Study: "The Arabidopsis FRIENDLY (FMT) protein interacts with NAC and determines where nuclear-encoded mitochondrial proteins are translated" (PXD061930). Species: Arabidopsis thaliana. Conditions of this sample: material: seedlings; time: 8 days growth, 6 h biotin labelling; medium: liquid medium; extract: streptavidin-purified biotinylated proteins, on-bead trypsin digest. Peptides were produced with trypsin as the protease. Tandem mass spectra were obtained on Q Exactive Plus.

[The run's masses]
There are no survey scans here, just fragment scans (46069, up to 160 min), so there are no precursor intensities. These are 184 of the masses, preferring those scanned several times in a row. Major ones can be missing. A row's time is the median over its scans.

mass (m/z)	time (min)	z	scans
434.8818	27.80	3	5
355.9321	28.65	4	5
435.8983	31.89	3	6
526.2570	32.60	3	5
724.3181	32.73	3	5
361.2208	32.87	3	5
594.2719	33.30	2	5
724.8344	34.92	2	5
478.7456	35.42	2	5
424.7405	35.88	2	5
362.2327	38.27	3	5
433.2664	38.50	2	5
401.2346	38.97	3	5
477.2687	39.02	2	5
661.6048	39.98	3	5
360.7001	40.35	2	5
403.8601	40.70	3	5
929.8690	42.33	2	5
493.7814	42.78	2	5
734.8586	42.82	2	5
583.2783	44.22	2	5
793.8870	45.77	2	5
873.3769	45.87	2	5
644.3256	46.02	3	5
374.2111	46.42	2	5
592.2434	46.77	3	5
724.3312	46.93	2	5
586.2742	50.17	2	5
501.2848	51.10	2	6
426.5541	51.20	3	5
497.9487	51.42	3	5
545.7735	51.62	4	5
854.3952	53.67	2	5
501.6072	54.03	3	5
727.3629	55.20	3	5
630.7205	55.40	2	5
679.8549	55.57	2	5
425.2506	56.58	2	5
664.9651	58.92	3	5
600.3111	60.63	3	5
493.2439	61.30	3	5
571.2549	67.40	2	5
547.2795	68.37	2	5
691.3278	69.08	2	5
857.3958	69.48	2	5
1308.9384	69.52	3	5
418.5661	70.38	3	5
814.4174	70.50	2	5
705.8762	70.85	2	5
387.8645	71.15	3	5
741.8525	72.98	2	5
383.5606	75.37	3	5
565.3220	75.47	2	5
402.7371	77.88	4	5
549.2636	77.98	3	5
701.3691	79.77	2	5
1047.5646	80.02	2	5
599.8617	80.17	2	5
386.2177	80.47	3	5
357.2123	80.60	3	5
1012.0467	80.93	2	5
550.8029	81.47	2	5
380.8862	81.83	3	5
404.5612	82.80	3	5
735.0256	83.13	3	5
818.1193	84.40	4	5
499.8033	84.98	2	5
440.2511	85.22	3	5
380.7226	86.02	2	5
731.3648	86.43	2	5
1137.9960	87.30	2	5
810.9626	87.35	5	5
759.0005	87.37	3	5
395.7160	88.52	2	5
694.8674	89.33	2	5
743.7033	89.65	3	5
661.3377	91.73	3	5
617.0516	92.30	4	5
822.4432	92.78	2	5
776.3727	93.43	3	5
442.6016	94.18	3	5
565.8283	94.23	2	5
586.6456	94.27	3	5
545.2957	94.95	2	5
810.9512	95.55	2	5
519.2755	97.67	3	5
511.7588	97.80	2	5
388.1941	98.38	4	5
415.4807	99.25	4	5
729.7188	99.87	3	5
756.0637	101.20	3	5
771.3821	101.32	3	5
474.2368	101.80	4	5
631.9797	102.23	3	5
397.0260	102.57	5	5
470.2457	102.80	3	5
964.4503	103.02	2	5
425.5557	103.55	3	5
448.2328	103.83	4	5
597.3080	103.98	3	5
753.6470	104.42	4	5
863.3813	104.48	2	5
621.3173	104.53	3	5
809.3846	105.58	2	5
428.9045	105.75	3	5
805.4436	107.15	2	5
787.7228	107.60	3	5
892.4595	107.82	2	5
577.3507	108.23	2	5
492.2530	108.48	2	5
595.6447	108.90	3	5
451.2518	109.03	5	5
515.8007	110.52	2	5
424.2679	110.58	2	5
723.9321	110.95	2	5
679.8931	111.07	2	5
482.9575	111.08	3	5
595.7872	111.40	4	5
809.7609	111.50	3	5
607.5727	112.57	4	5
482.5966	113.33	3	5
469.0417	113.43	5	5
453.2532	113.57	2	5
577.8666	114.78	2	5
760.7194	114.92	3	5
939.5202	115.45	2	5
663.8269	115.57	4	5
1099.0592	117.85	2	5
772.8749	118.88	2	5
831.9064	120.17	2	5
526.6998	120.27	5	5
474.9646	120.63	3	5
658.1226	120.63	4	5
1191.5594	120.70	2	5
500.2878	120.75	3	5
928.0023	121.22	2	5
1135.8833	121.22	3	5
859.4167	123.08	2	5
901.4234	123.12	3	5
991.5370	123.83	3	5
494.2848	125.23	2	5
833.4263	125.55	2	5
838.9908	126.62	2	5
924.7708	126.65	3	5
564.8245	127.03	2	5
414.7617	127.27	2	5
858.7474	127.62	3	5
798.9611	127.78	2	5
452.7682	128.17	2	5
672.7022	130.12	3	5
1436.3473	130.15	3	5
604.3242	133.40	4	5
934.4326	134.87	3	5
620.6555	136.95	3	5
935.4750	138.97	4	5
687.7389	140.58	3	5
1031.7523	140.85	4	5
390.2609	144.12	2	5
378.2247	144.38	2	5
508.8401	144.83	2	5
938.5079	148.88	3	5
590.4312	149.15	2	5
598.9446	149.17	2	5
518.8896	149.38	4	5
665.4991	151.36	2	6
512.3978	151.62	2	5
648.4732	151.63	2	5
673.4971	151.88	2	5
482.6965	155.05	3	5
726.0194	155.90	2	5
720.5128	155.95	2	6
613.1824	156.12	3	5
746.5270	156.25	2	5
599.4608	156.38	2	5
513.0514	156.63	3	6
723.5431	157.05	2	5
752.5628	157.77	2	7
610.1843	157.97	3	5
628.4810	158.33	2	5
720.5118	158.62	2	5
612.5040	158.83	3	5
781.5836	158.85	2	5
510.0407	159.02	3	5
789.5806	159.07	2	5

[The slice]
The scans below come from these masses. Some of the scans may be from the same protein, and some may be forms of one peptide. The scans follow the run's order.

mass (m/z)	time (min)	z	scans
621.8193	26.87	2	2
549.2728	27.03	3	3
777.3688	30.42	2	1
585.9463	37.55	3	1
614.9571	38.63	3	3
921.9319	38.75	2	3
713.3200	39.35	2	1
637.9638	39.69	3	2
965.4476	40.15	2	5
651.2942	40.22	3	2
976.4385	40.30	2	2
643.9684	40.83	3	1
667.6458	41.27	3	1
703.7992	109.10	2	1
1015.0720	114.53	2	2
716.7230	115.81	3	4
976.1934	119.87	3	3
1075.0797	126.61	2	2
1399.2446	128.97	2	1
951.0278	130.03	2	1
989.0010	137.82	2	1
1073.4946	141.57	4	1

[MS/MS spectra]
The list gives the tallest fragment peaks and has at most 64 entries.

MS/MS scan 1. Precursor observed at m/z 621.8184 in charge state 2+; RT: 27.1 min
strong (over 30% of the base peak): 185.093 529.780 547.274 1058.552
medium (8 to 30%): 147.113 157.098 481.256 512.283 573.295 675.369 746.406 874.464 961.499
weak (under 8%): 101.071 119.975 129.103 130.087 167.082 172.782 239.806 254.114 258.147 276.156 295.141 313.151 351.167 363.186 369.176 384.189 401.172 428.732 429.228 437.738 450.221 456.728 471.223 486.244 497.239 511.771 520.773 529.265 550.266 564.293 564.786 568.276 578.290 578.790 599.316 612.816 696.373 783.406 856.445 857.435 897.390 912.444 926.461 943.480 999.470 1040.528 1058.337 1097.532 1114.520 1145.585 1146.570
Assignment: PSPSQAKPSSEK
P(correct): 0.99
Source protein: AT3g56130/F18O21_90 (BLP3, Q93W03)
Assigned peaks:
101.071  Q immonium
129.103  y1-H2O
130.087  y1-NH3
147.113  y1
157.098  a2
167.082  b2-H2O
185.093  b2
258.147  y2-H2O
276.156  y2
295.141  internal PSQ-H2O
313.151  internal PSQ
351.167  b4-H2O
363.186  y3
369.176  b4
384.189  internal PSQA
428.732  y8-H2O 2+
429.228  y8-NH3 2+
437.738  y8 2+
450.221  y4
481.256  y9 2+
497.239  b5
512.283  internal PSQAK
520.773  y10-H2O 2+
529.265  y5-H2O
529.780  y10 2+
547.274  y5
550.266  b6-H2O
564.293  y11-H2O 2+
564.786  y11-NH3 2+
568.276  b6
573.295  y11 2+
612.816  precursor-H2O 2+
675.369  y6
696.373  b7
746.406  y7
857.435  y8-NH3
874.464  y8
943.480  y9-H2O
961.499  y9
1058.552  y10
1145.585  y11

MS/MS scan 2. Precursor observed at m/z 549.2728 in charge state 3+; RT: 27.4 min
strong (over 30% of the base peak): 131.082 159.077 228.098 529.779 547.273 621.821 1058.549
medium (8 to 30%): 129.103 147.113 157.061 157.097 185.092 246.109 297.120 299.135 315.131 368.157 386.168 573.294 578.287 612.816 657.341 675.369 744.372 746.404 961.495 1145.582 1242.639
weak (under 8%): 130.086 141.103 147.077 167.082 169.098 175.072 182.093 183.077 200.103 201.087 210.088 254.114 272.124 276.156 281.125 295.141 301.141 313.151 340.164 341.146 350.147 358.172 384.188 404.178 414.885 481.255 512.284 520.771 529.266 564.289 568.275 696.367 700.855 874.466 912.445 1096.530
Against scan 1, the neutral mass is about 403.17 Da heavier. Shared peaks include that scan's y7, y8, y9, y9 2+, y10, y10 2+, y11 and y11 2+.
Assignment: SASSAPSPSQAKPSSEK
P(correct): 0.99
Source protein: AT3g56130/F18O21_90 (BLP3, Q93W03)
Assigned peaks:
129.103  y1-H2O
130.086  y1-NH3
131.082  a2
141.103  internal AP-CO
147.077  internal SS-CO
147.113  y1
157.061  internal SS-H2O
157.097  internal PS-CO
159.077  b2
167.082  internal PS-H2O
169.098  internal AP
175.072  internal SS
185.092  internal PS
200.103  internal QA
228.098  b3-H2O
246.109  b3
254.114  internal SPS-H2O
272.124  internal SPS
276.156  y2
295.141  internal PSQ-H2O
313.151  internal PSQ
315.131  b4-H2O
384.188  internal PSQA
386.168  b5-H2O
404.178  b5
481.255  y9 2+
512.284  internal PSQAK
520.771  y10-H2O 2+
529.266  y5-H2O
529.779  y10 2+
547.273  y5
564.289  y11-H2O 2+
568.275  internal PSPSQA
573.294  y11 2+
612.816  y12-H2O 2+
621.821  y12 2+
657.341  y13 2+
675.369  y6
700.855  y14 2+
744.372  y15 2+
746.404  y7
874.466  y8
961.495  y9
1058.549  y10
1145.582  y11
1242.639  y12

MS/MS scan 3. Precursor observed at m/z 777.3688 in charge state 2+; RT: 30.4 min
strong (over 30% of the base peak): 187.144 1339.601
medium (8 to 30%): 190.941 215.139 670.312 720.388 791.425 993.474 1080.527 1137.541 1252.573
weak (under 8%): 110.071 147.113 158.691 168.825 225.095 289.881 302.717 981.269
Assignment: TISDGSSDASVSDGKK
P(correct): 0.99
Source protein: AT3g56130/F18O21_90 (BLP3, Q93W03)
Assigned peaks:
147.113  y1
187.144  a2
215.139  b2
670.312  y14 2+
720.388  y7
791.425  y8
993.474  y10
1080.527  y11
1137.541  y12
1252.573  y13
1339.601  y14

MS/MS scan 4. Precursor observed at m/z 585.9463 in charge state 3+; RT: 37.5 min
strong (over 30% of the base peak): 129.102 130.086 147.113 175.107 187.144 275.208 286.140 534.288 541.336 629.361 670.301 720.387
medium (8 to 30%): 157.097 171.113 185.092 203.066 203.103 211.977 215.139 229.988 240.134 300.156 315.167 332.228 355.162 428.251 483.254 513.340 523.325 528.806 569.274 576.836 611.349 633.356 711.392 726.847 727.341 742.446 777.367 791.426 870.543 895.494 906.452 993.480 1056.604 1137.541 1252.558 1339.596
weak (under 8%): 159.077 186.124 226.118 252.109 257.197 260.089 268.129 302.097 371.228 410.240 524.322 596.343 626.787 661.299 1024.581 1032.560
Relative to scan 3, the neutral mass is about 202.09 Da heavier. Recurring here: that scan's y1, y7, y8, y10, y12, y13, y14 and y14 2+.
Assignment: TTTISDGSSDASVSDGKK
P(correct): 0.99
Source protein: AT3g56130/F18O21_90 (BLP3, Q93W03)
Assigned peaks:
129.102  y1-H2O
130.086  y1-NH3
147.113  y1
159.077  internal AS
175.107  a2
185.092  b2-H2O
186.124  internal GK
187.144  internal TI-CO
203.066  internal SD
203.103  b2
215.139  internal TI
257.197  y2-H2O
260.089  internal SDG
275.208  y2
286.140  b3-H2O
332.228  y3
534.288  y5
569.274  y12 2+
626.787  y13 2+
633.356  y6
661.299  y14-H2O 2+
670.301  y14 2+
720.387  y7
726.847  y15 2+
777.367  y16 2+
791.426  y8
906.452  y9
993.480  y10
1137.541  y12
1252.558  y13
1339.596  y14

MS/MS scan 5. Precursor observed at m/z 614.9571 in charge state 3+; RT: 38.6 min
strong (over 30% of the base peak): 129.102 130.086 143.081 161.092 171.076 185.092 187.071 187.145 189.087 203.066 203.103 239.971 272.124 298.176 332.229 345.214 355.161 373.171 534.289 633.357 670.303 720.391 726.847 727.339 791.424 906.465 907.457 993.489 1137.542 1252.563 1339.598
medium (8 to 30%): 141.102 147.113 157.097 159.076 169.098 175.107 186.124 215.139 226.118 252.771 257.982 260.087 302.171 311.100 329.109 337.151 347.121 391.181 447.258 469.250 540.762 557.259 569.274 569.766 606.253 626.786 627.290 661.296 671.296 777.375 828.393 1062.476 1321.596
Relative to scan 4, this peptide measures about 87.03 Da heavier. The peaks in common include scan 4's y12, y12 2+, y13, y13 2+, y14, y14 2+, y15 2+ and y16 2+.
Assignment: STTTISDGSSDASVSDGKK
P(correct): 0.99
Source protein: AT3g56130/F18O21_90 (BLP3, Q93W03)
Assigned peaks:
129.102  y1-H2O
130.086  y1-NH3
147.113  y1
159.076  internal AS
161.092  a2
171.076  b2-H2O
175.107  internal TT-CO
185.092  internal TT-H2O
186.124  internal GK
187.071  internal DA
187.145  internal TI-CO
189.087  b2
203.066  internal SD
203.103  internal TT
215.139  internal TI
260.087  internal SDG
272.124  b3-H2O
302.171  internal TIS
332.229  y3
347.121  internal SDGS
373.171  b4-H2O
391.181  b4
447.258  y4
534.289  y5
540.762  y11 2+
569.274  y12 2+
626.786  y13 2+
633.357  y6
661.296  y14-H2O 2+
670.303  y14 2+
720.391  y7
726.847  y15 2+
777.375  y16 2+
791.424  y8
906.465  y9
993.489  y10
1137.542  y12
1252.563  y13
1321.596  y14-H2O
1339.598  y14

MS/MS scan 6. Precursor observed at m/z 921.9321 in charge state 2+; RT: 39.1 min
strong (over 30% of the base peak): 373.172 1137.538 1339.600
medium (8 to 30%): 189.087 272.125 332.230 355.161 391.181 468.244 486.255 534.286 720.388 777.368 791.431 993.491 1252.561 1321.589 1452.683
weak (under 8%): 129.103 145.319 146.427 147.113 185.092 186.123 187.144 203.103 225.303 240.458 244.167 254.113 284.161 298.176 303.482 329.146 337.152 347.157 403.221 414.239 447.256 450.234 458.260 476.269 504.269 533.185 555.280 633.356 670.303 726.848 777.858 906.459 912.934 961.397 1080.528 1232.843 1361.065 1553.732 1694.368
The same neutral mass as scan 5, in a different charge state and at about the same time. Recurring here: scan 5's y9, y10, y12, y13, y14, y14 2+, y15 2+ and y16 2+.
Assignment: STTTISDGSSDASVSDGKK
P(correct): 0.99
Source protein: AT3g56130/F18O21_90 (BLP3, Q93W03)
Assigned peaks:
129.103  y1-H2O
147.113  y1
185.092  internal TT-H2O
186.123  internal GK
189.087  b2
203.103  internal TT
272.125  b3-H2O
332.230  y3
373.172  b4-H2O
391.181  b4
403.221  internal TTIS
447.256  y4
476.269  a5
486.255  b5-H2O
504.269  b5
534.286  y5
633.356  y6
670.303  y14 2+
720.388  y7
726.848  y15 2+
777.368  y16 2+
791.431  y8
906.459  y9
912.934  precursor-H2O 2+
993.491  y10
1080.528  y11
1137.538  y12
1252.561  y13
1321.589  y14-H2O
1339.600  y14
1452.683  y15
1553.732  y16

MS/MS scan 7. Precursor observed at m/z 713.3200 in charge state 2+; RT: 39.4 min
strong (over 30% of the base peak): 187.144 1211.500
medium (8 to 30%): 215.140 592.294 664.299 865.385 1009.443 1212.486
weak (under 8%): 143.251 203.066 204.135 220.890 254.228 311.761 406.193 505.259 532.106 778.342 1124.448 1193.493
Relative to scan 3, the neutral mass is about 128.10 Da lighter. The peaks in common include scan 3's b2. Shifted by that mass: that scan's y7 to 592.294 (y6 here), y10 to 865.385 (y9 here), y12 to 1009.443 (y11 here), y14 to 1211.500 (y13 here).
Assignment: TISDGSSDASVSDGK
P(correct): 0.99
Source protein: AT3g56130/F18O21_90 (BLP3, Q93W03)
Assigned peaks:
187.144  a2
203.066  internal SD
204.135  y2
215.140  b2
406.193  y4
505.259  y5
592.294  y6
865.385  y9
1009.443  y11
1124.448  y12
1193.493  y13-H2O
1211.500  y13

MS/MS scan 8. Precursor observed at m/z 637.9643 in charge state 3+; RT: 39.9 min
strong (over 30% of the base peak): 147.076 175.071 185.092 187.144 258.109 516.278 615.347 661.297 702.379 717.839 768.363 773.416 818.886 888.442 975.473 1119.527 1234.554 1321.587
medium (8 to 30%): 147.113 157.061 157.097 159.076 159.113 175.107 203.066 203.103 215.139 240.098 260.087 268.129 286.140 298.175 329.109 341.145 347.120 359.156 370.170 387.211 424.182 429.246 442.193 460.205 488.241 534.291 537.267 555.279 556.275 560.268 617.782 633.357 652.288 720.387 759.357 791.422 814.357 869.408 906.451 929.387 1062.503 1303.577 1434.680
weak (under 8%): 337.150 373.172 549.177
Assignment: none found

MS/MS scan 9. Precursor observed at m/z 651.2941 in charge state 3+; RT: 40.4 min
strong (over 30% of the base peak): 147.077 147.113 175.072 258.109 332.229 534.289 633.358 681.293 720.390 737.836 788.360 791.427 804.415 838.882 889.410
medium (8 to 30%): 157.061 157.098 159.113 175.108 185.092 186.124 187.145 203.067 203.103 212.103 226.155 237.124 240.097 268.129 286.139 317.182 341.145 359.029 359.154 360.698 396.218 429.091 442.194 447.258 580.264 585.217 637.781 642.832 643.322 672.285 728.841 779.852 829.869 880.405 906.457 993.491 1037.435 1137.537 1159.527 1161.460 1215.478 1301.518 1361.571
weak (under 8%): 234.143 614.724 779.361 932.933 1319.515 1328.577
Against scan 6, this peptide measures about 109.01 Da heavier. Shared peaks include scan 6's y4, y5, y6, y7, y8, y9, y10 and y12. Shifted by that mass: scan 6's y13 to 1361.571 (y14 here).
Assignment: SSTTTISDGSSDASVSDGKK plus a sodium ion in place of a proton (+21.982 Da), site not determined
P(correct): 0.90
Source protein: AT3g56130/F18O21_90 (BLP3, Q93W03)
Assigned peaks:
147.077  a2
147.113  y1
157.061  b2-H2O
175.072  b2
175.108  internal TT-CO
185.092  internal TT-H2O
186.124  internal GK
203.067  internal SD
203.103  internal TT
258.109  b3-H2O
317.182  y6 2+
332.229  y3
359.154  b4-H2O
360.698  y7 2+
396.218  y8 2+
447.258  y4
534.289  y5
633.358  y6
637.781  y13 2+
672.285  y14-H2O 2+
681.293  y14 2+
720.390  y7
737.836  y15 2+
779.361  y16-H2O 2+
779.852  y16-NH3 2+
788.360  y16 2+
791.427  y8
829.869  y17-H2O 2+
838.882  y17 2+
880.405  y18-H2O 2+
889.410  y18 2+
906.457  y9
932.933  y19 2+
993.491  y10
1137.537  y12
1161.460  b12
1301.518  b14-H2O
1319.515  b14
1361.571  y14

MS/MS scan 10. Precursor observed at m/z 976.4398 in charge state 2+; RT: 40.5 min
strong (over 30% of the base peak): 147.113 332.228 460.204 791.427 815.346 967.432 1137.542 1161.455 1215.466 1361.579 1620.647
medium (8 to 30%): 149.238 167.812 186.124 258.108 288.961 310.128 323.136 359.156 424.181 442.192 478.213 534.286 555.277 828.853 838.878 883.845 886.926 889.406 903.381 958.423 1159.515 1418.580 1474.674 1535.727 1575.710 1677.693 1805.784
Same neutral mass as scan 9, at another charge and at about the same time. Recurring here: that scan's y1, y3, y5, y8, y12, y14, y17 2+ and y18 2+.
Assignment: SSTTTISDGSSDASVSDGKK + a sodium ion in place of a proton (+21.982 Da) (site open)
P(correct): 0.90
Source protein: AT3g56130/F18O21_90 (BLP3, Q93W03)
Assigned peaks:
147.113  y1
186.124  internal GK
258.108  b3-H2O
332.228  y3
359.156  b4-H2O
460.204  b5-H2O
478.213  b5
534.286  y5
791.427  y8
815.346  b8
838.878  y17 2+
889.406  y18 2+
903.381  b19 2+
967.432  precursor-H2O 2+
1137.542  y12
1161.455  b12
1361.579  y14
1418.580  b15
1474.674  y15
1575.710  y16
1620.647  b17
1677.693  b18
1805.784  b19

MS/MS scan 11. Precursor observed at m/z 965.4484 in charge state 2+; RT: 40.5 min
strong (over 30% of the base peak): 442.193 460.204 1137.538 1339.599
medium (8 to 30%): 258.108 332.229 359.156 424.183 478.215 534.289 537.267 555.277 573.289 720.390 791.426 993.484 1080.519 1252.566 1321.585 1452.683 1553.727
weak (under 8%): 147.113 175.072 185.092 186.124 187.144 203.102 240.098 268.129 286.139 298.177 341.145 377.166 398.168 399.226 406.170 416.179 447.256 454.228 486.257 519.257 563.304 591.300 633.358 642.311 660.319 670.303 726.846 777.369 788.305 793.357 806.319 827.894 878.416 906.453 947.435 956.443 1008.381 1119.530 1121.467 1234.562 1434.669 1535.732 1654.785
Compared with scan 9, this peptide measures about 21.98 Da lighter. The peaks in common include scan 9's y4, y5, y6, y7, y8, y9, y10 and y12. Shifted by that mass, divided by the ion's charge: scan 9's y14 to 1339.599, y14 2+ to 670.303, y15 2+ to 726.846, y16 2+ to 777.369, y17 2+ to 827.894.
Assignment: SSTTTISDGSSDASVSDGKK
P(correct): 0.99
Source protein: AT3g56130/F18O21_90 (BLP3, Q93W03)
Assigned peaks:
147.113  y1
175.072  b2
185.092  internal TT-H2O
186.124  internal GK
203.102  internal TT
258.108  b3-H2O
332.229  y3
359.156  b4-H2O
377.166  b4
447.256  y4
460.204  b5-H2O
478.215  b5
534.289  y5
563.304  a6
573.289  b6-H2O
591.300  b6
633.358  y6
660.319  b7-H2O
670.303  y14 2+
720.390  y7
726.846  y15 2+
777.369  y16 2+
791.426  y8
793.357  b8
827.894  y17 2+
878.416  y18 2+
906.453  y9
956.443  precursor-H2O 2+
993.484  y10
1080.519  y11
1119.530  y12-H2O
1121.467  b12-H2O
1137.538  y12
1234.562  y13-H2O
1252.566  y13
1321.585  y14-H2O
1339.599  y14
1434.669  y15-H2O
1452.683  y15
1535.732  y16-H2O
1553.727  y16
1654.785  y17

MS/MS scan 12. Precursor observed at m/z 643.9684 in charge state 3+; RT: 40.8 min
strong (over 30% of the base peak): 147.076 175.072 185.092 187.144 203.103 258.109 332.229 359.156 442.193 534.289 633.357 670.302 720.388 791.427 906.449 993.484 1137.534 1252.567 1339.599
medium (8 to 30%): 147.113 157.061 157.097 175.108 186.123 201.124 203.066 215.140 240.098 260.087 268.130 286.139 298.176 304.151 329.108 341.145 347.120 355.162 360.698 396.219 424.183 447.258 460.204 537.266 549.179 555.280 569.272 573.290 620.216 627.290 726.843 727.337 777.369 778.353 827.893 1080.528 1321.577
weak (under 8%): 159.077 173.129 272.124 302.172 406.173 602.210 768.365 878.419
Same neutral mass as scan 11, at another charge and at about the same time. Shared peaks include scan 11's y12, y13, y14, y14 2+, y15 2+, y16 2+, y17 2+ and y18 2+.
Assignment: SSTTTISDGSSDASVSDGKK
P(correct): 0.99
Source protein: AT3g56130/F18O21_90 (BLP3, Q93W03)
Assigned peaks:
147.076  a2
147.113  y1
157.061  b2-H2O
159.077  internal AS
173.129  internal IS-CO
175.072  b2
175.108  internal TT-CO
185.092  internal TT-H2O
186.123  internal GK
187.144  internal TI-CO
201.124  internal IS
203.066  internal SD
203.103  internal TT
215.140  internal TI
258.109  b3-H2O
260.087  internal SDG
286.139  internal TTT-H2O
302.172  internal TIS
304.151  internal TTT
332.229  y3
347.120  internal SDGS
359.156  b4-H2O
360.698  y7 2+
396.219  y8 2+
447.258  y4
460.204  b5-H2O
534.289  y5
569.272  y12 2+
573.290  b6-H2O
633.357  y6
670.302  y14 2+
720.388  y7
726.843  y15 2+
768.365  y16-H2O 2+
777.369  y16 2+
791.427  y8
827.893  y17 2+
878.419  y18 2+
906.449  y9
993.484  y10
1080.528  y11
1137.534  y12
1252.567  y13
1321.577  y14-H2O
1339.599  y14

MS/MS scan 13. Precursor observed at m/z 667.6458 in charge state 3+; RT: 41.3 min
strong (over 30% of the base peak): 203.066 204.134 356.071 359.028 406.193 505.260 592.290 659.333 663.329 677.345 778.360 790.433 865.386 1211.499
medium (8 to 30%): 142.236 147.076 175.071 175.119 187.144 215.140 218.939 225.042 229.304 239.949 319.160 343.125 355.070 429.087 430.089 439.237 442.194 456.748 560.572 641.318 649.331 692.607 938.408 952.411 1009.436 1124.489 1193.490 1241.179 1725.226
Relative to scan 7, the neutral mass is about 575.29 Da heavier. Recurring here: scan 7's y2, y4, y5, y6, y9, y11 and y13. Moved by the same mass: scan 7's b2 to 790.433 (b8 here).
Assignment: AKSSTTTISDGSSDASVSDGK
P(correct): 0.99
Source protein: AT3g56130/F18O21_90 (BLP3, Q93W03)
Assigned peaks:
147.076  internal SS-CO
175.071  internal SS
187.144  internal TI-CO
203.066  internal SD
204.134  y2
215.140  internal TI
319.160  y3
406.193  y4
439.237  b9 2+
505.260  y5
592.290  y6
659.333  b7-H2O
663.329  y7
677.345  b7
778.360  y8
790.433  b8
865.386  y9
952.411  y10
1009.436  y11
1193.490  y13-H2O
1211.499  y13

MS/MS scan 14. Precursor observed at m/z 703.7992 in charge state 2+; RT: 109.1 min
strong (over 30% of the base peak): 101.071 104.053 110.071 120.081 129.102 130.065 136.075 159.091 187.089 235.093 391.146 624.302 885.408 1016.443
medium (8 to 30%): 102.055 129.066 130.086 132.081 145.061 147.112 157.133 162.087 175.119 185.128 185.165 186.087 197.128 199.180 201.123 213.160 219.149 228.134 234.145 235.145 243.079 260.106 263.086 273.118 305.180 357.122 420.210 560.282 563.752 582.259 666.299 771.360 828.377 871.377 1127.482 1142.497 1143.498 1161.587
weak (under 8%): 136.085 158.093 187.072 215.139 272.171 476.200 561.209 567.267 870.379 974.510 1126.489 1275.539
Assignment: MMQMGGFGFDASK
P(correct): 0.99
Source protein: ER membrane protein complex subunit 3 (At4g12590, Q9SU27)
Assigned peaks:
101.071  Q immonium
104.053  M immonium
120.081  F immonium
129.102  y1-H2O
130.086  y1-NH3
147.112  y1
234.145  y2
235.093  a2
263.086  b2
305.180  y3
391.146  b3
420.210  y4
561.209  b5-H2O
563.752  y11-H2O 2+
567.267  y5
624.302  y6
771.360  y7
828.377  y8
885.408  y9
1016.443  y10
1126.489  y11-H2O
1127.482  y11-NH3
1275.539  y12

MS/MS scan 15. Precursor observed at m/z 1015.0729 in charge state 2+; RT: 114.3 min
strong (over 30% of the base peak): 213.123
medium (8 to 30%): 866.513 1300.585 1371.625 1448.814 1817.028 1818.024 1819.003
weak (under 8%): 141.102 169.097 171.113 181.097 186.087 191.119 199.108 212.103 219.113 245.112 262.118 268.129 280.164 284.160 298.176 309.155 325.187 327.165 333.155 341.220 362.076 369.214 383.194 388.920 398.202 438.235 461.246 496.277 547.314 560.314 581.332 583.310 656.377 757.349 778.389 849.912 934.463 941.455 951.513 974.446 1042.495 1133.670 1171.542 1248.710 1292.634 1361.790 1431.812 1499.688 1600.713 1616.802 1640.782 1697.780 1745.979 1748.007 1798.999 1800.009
Assignment: KIGAATNPIPVADISPTVAPP
P(correct): 0.90
Source protein: AT3g56130/F18O21_90 (BLP3, Q93W03)
Assigned peaks:
141.102  internal AP-CO
169.097  internal AP
171.113  internal IG
181.097  internal PT-H2O
199.108  internal PT
212.103  internal NP
213.123  y2
280.164  internal ISP-H2O
284.160  y3
298.176  internal ISP
325.187  internal NPI
369.214  internal PTVA
383.194  internal PVAD
496.277  internal PVADI
581.332  y6
583.310  internal PVADIS
656.377  b7
866.513  b9
1133.670  b12
1248.710  b13
1361.790  b14
1431.812  b15-NH3
1448.814  b15
1745.979  b18
1798.999  b19-H2O
1800.009  b19-NH3
1817.028  b19
1818.024  b19 isotope

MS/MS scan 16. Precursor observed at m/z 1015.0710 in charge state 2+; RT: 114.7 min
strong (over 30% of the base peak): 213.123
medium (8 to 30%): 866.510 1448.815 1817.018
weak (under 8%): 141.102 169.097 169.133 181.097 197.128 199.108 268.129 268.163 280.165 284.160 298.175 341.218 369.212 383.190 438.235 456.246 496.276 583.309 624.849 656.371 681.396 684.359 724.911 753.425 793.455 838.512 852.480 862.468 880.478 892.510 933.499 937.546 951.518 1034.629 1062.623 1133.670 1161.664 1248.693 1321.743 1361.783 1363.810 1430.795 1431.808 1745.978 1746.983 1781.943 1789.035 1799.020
The same precursor as scan 15 and at about the same time. The peaks in common include that scan's b12, b13, b14, b15, b18, b19, y2 and y3.
Assignment: KIGAATNPIPVADISPTVAPP
P(correct): 0.99
Source protein: AT3g56130/F18O21_90 (BLP3, Q93W03)
Assigned peaks:
141.102  internal AP-CO
169.097  internal AP
169.133  internal PV-CO
181.097  internal PT-H2O
197.128  internal PV
199.108  internal PT
213.123  y2
268.163  internal PVA
280.165  internal ISP-H2O
284.160  y3
298.175  internal ISP
369.212  internal PTVA
383.190  internal PVAD
496.276  internal PVADI
583.309  internal PVADIS
624.849  b13 2+
656.371  b7
681.396  b14 2+
724.911  b15 2+
753.425  b8
838.512  a9
866.510  b9
1034.629  a11
1062.623  b11
1133.670  b12
1248.693  b13
1361.783  b14
1430.795  b15-H2O
1431.808  b15-H2O isotope
1448.815  b15
1745.978  b18
1746.983  b18 isotope
1799.020  b19-H2O
1817.018  b19

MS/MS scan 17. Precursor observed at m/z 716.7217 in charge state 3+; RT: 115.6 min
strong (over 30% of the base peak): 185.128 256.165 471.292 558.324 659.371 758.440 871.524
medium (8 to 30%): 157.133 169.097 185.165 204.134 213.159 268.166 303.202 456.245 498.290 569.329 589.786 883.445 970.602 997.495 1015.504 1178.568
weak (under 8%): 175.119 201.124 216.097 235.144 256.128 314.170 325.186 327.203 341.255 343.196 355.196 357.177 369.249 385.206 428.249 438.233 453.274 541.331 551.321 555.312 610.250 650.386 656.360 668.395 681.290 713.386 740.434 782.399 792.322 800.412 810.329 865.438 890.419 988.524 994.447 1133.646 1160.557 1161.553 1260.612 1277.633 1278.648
Assignment: LAALEASGSTNYVLVTSPAVGK
P(correct): 0.99
Source protein: AT3g56130/F18O21_90 (BLP3, Q93W03)
Assigned peaks:
157.133  a2
169.097  internal PA
185.128  b2
185.165  internal VL-CO
201.124  internal VT
204.134  y2
213.159  internal VL
216.097  internal TN
256.128  internal SPA
256.165  b3
268.166  internal PAV
303.202  y3
314.170  internal ALE
325.186  internal PAVG
341.255  a4
355.196  internal SPAV
357.177  internal TSPA
369.249  b4
385.206  internal AALE
471.292  y5
498.290  b5
541.331  a6
551.321  b6-H2O
558.324  y6
569.329  b6
656.360  b7
659.371  y7
713.386  b8
740.434  y8-H2O
758.440  y8
782.399  b9-H2O
800.412  b9
871.524  y9
883.445  b10-H2O
997.495  b11-H2O
1015.504  b11
1133.646  y11
1160.557  b12-H2O
1161.553  b12-H2O isotope
1178.568  b12
1260.612  b13-NH3
1277.633  b13
1278.648  b13 isotope

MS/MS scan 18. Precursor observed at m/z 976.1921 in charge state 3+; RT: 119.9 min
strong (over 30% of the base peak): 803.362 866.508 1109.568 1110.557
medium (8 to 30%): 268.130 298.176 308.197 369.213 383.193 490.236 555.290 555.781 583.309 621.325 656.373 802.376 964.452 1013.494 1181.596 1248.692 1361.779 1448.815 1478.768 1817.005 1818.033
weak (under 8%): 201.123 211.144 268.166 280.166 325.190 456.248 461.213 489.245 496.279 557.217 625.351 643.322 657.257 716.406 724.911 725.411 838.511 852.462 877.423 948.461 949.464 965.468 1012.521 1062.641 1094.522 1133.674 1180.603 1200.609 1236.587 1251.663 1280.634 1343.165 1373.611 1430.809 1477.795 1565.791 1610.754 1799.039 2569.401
Compared with scan 15, the neutral mass is about 897.42 Da heavier. Shared peaks include scan 15's b7, b9, b12, b13, b14, b15 and b19. Shifted by that mass: scan 15's y2 to 1110.557 (y10 here), y3 to 1181.596 (y11 here), y6 to 1478.768 (y14 here).
Assignment: KIGAATNPIPVADISPTVAPPIPSEPMN(+0.98)K
P(correct): 0.80
Not ruled out: another sequence or form [0.20]
Source protein: AT3g56130/F18O21_90 (BLP3, Q93W03), if the peptide is right
Assigned peaks:
201.123  internal IS
211.144  internal PI
268.166  internal PVA
280.166  internal ISP-H2O
298.176  internal ISP
308.197  internal PIP
325.190  internal NPI
369.213  internal PTVA
383.193  internal PVAD
490.236  y4
496.279  internal PVADI
555.781  y10 2+
583.309  internal PVADIS
621.325  internal PPIPSE
656.373  b7
657.257  internal PSEPMN(+0.98)
716.406  b15-NH3 2+
724.911  b15 2+
725.411  b15 2+ isotope
803.362  y7
838.511  a9
866.508  b9
1013.494  y9
1062.641  b11
1110.557  y10
1133.674  b12
1181.596  y11
1248.692  b13
1280.634  y12
1361.779  b14
1430.809  b15-H2O
1448.815  b15
1478.768  y14
1565.791  y15
1799.039  b19-H2O
1817.005  b19

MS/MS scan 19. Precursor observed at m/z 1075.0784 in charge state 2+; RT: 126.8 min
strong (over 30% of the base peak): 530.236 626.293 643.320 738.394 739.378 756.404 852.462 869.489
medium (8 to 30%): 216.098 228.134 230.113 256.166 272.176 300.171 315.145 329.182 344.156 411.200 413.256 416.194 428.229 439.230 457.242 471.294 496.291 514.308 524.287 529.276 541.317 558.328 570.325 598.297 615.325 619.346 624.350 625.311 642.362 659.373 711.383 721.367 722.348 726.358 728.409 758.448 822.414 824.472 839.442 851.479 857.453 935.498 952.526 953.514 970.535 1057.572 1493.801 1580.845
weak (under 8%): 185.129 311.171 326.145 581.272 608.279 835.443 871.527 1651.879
Compared with scan 17, the neutral mass is about 1.00 Da heavier. Shared peaks include that scan's b2, b3, y5, y6, y7, y8 and y9.
Assignment: LAALEASGSTN(+0.98)YVLVTSPAVGK
P(correct): 0.80
Not ruled out: another sequence or form [0.20]
Source protein: AT3g56130/F18O21_90 (BLP3, Q93W03), if the peptide is right
Assigned peaks:
185.129  b2
256.166  b3
471.294  y5
558.328  y6
659.373  y7
738.394  y15-H2O 2+
758.448  y8
871.527  y9
1493.801  y15
1580.845  y16
1651.879  y17

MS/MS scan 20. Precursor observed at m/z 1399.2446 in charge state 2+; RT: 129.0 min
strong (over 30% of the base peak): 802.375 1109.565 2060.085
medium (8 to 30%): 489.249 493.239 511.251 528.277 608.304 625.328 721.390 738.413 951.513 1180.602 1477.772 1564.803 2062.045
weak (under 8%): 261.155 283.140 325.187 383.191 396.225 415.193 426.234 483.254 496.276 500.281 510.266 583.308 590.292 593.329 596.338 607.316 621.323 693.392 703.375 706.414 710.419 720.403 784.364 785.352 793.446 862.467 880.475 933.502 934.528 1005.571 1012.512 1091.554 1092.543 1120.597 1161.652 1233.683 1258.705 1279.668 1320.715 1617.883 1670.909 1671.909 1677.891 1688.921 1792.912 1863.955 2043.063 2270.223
Assignment: IGAATNPIPVADISPTVAPPIPSEPMNK
P(correct): 0.99
Source protein: AT3g56130/F18O21_90 (BLP3, Q93W03)
Assigned peaks:
261.155  y2
325.187  internal NPI
383.191  internal PVAD
396.225  b5-H2O
426.234  internal TNPI
489.249  y4
496.276  internal PVADI
500.281  a6
510.266  b6-H2O
511.251  b6-NH3
528.277  b6
583.308  internal PVADIS
593.329  internal PIPVAD
607.316  b7-H2O
608.304  b7-NH3
621.323  internal PPIPSE
625.328  b7
710.419  a8
720.403  b8-H2O
721.390  b8-NH3
738.413  b8
784.364  y7-H2O
785.352  y7-NH3
802.375  y7
934.528  b10
1005.571  b11
1012.512  y9
1091.554  y10-H2O
1092.543  y10-NH3
1109.565  y10
1120.597  b12
1180.602  y11
1233.683  b13
1279.668  y12
1320.715  b14
1477.772  y14
1564.803  y15
1617.883  b17
1670.909  b18-H2O
1671.909  b18-H2O isotope
1677.891  y16
1688.921  b18
1792.912  y17
1863.955  y18
2060.085  y20
2270.223  y22

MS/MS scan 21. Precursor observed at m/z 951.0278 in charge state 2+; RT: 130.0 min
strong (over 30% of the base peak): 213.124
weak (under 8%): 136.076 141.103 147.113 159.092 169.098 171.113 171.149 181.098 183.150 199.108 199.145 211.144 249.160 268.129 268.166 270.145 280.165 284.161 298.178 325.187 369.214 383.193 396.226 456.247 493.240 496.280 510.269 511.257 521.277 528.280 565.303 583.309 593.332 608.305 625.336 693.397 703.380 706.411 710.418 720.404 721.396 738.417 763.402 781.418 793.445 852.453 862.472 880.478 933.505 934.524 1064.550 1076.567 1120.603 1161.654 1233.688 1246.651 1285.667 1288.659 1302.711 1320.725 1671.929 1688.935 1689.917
Against scan 16, the neutral mass is about 128.09 Da lighter. The peaks in common include scan 16's y2 and y3. Shifted by that mass: that scan's b7 to 528.280 (b6 here), b8 to 625.336 (b7 here), b9 to 738.417 (b8 here), b13 to 1120.603 (b12 here), b14 to 1233.688 (b13 here).
Assignment: IGAATNPIPVADISPTVAPP
P(correct): 0.90
Source protein: AT3g56130/F18O21_90 (BLP3, Q93W03)
Assigned peaks:
141.103  internal AP-CO
169.098  internal AP
171.113  b2
181.098  internal PT-H2O
183.150  internal PI-CO
199.108  internal PT
211.144  internal PI
213.124  y2
268.166  internal PVA
280.165  internal ISP-H2O
284.161  y3
298.178  internal ISP
325.187  internal NPI
369.214  internal PTVA
383.193  internal PVAD
396.226  b5-H2O
496.280  internal PVADI
510.269  b6-H2O
511.257  b6-NH3
528.280  b6
583.309  internal PVADIS
593.332  internal PIPVAD
608.305  b7-NH3
625.336  b7
710.418  a8
720.404  b8-H2O
721.396  b8-NH3
738.417  b8
1120.603  b12
1233.688  b13
1302.711  b14-H2O
1320.725  b14
1688.935  b18

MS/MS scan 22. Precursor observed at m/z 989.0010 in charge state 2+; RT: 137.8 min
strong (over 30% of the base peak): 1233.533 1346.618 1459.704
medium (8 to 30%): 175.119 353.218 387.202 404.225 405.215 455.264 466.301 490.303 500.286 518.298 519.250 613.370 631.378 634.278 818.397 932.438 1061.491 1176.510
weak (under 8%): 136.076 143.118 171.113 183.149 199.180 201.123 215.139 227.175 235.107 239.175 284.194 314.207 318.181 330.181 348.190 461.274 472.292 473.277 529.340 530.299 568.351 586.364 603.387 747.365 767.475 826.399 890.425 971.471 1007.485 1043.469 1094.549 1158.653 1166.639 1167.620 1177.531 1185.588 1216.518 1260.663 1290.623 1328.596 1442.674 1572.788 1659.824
Assignment: GLFSLILGDENAIDDTQR
P(correct): 0.99
Source protein: ER membrane protein complex subunit 3 (At4g12590, Q9SU27)
Assigned peaks:
143.118  a2
171.113  b2
175.119  y1
199.180  internal LI-CO
201.123  internal SL
227.175  internal LI
235.107  internal FS
284.194  internal ILG
314.207  internal SLI
318.181  b3
330.181  internal LFS-H2O
348.190  internal LFS
387.202  b4-H2O
404.225  y3
405.215  b4
461.274  internal LFSL
490.303  a5
500.286  b5-H2O
518.298  b5
519.250  y4
603.387  a6
613.370  b6-H2O
631.378  b6
634.278  y5
747.365  y6
818.397  y7
932.438  y8
1043.469  y9-H2O
1061.491  y9
1176.510  y10
1216.518  y11-NH3
1233.533  y11
1328.596  y12-H2O
1346.618  y12
1442.674  y13-NH3
1459.704  y13
1572.788  y14
1659.824  y15

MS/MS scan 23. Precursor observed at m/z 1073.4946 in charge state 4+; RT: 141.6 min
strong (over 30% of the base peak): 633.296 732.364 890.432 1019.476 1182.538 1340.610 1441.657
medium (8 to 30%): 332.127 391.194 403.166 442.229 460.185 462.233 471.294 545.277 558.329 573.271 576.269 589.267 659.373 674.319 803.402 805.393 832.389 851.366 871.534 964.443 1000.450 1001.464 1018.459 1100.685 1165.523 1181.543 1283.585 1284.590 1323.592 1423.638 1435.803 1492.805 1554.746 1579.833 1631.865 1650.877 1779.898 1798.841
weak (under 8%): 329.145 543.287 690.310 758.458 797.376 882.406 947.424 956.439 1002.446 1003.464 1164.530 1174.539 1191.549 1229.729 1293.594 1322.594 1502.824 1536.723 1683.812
Assignment: unassigned

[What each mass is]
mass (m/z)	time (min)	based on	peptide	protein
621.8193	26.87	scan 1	PSPSQAKPSSEK	BLP3
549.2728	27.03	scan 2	SASSAPSPSQAKPSSEK	BLP3
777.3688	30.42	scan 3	TISDGSSDASVSDGKK	BLP3
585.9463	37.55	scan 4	TTTISDGSSDASVSDGKK	BLP3
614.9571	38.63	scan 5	STTTISDGSSDASVSDGKK	BLP3
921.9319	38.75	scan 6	STTTISDGSSDASVSDGKK	BLP3
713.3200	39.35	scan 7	TISDGSSDASVSDGK	BLP3
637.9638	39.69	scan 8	unassigned	-
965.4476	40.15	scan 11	SSTTTISDGSSDASVSDGKK	BLP3
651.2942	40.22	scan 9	SSTTTISDGSSDASVSDGKK plus a sodium ion in place of a proton (+21.982 Da), site not determined	BLP3
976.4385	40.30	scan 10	SSTTTISDGSSDASVSDGKK with a sodium ion in place of a proton (+21.982 Da); the site is not settled	BLP3
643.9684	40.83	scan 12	SSTTTISDGSSDASVSDGKK	BLP3
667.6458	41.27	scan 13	AKSSTTTISDGSSDASVSDGK	BLP3
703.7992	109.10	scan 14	MMQMGGFGFDASK	ER membrane protein complex subunit 3 (Q9SU27)
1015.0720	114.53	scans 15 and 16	KIGAATNPIPVADISPTVAPP	BLP3
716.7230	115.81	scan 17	LAALEASGSTNYVLVTSPAVGK	BLP3
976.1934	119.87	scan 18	KIGAATNPIPVADISPTVAPPIPSEPMN(+0.98)K (uncertain)	BLP3, if the peptide is right
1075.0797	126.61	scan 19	LAALEASGSTN(+0.98)YVLVTSPAVGK (uncertain)	BLP3, if the peptide is right
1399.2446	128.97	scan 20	IGAATNPIPVADISPTVAPPIPSEPMNK	BLP3
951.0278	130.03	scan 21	IGAATNPIPVADISPTVAPP	BLP3
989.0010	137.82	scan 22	GLFSLILGDENAIDDTQR	ER membrane protein complex subunit 3 (Q9SU27)
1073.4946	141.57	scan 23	unassigned	-

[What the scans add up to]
- Scans 1, 2, 3, 4, 5, 6, 7, 9, 10, 11, 12, 13, 15, 16, 17, 20 and 21: 12 peptides of AT3g56130/F18O21_90 (BLP3, Q93W03). These scans cover residues 60-81, 122-167 and 182-203 of its 281 residues. Scans 18 and 19 may belong here too.
- Scans 14 and 22: 2 peptides of ER membrane protein complex subunit 3 (At4g12590, Q9SU27). These scans cover residues 182-212 of its 246 residues.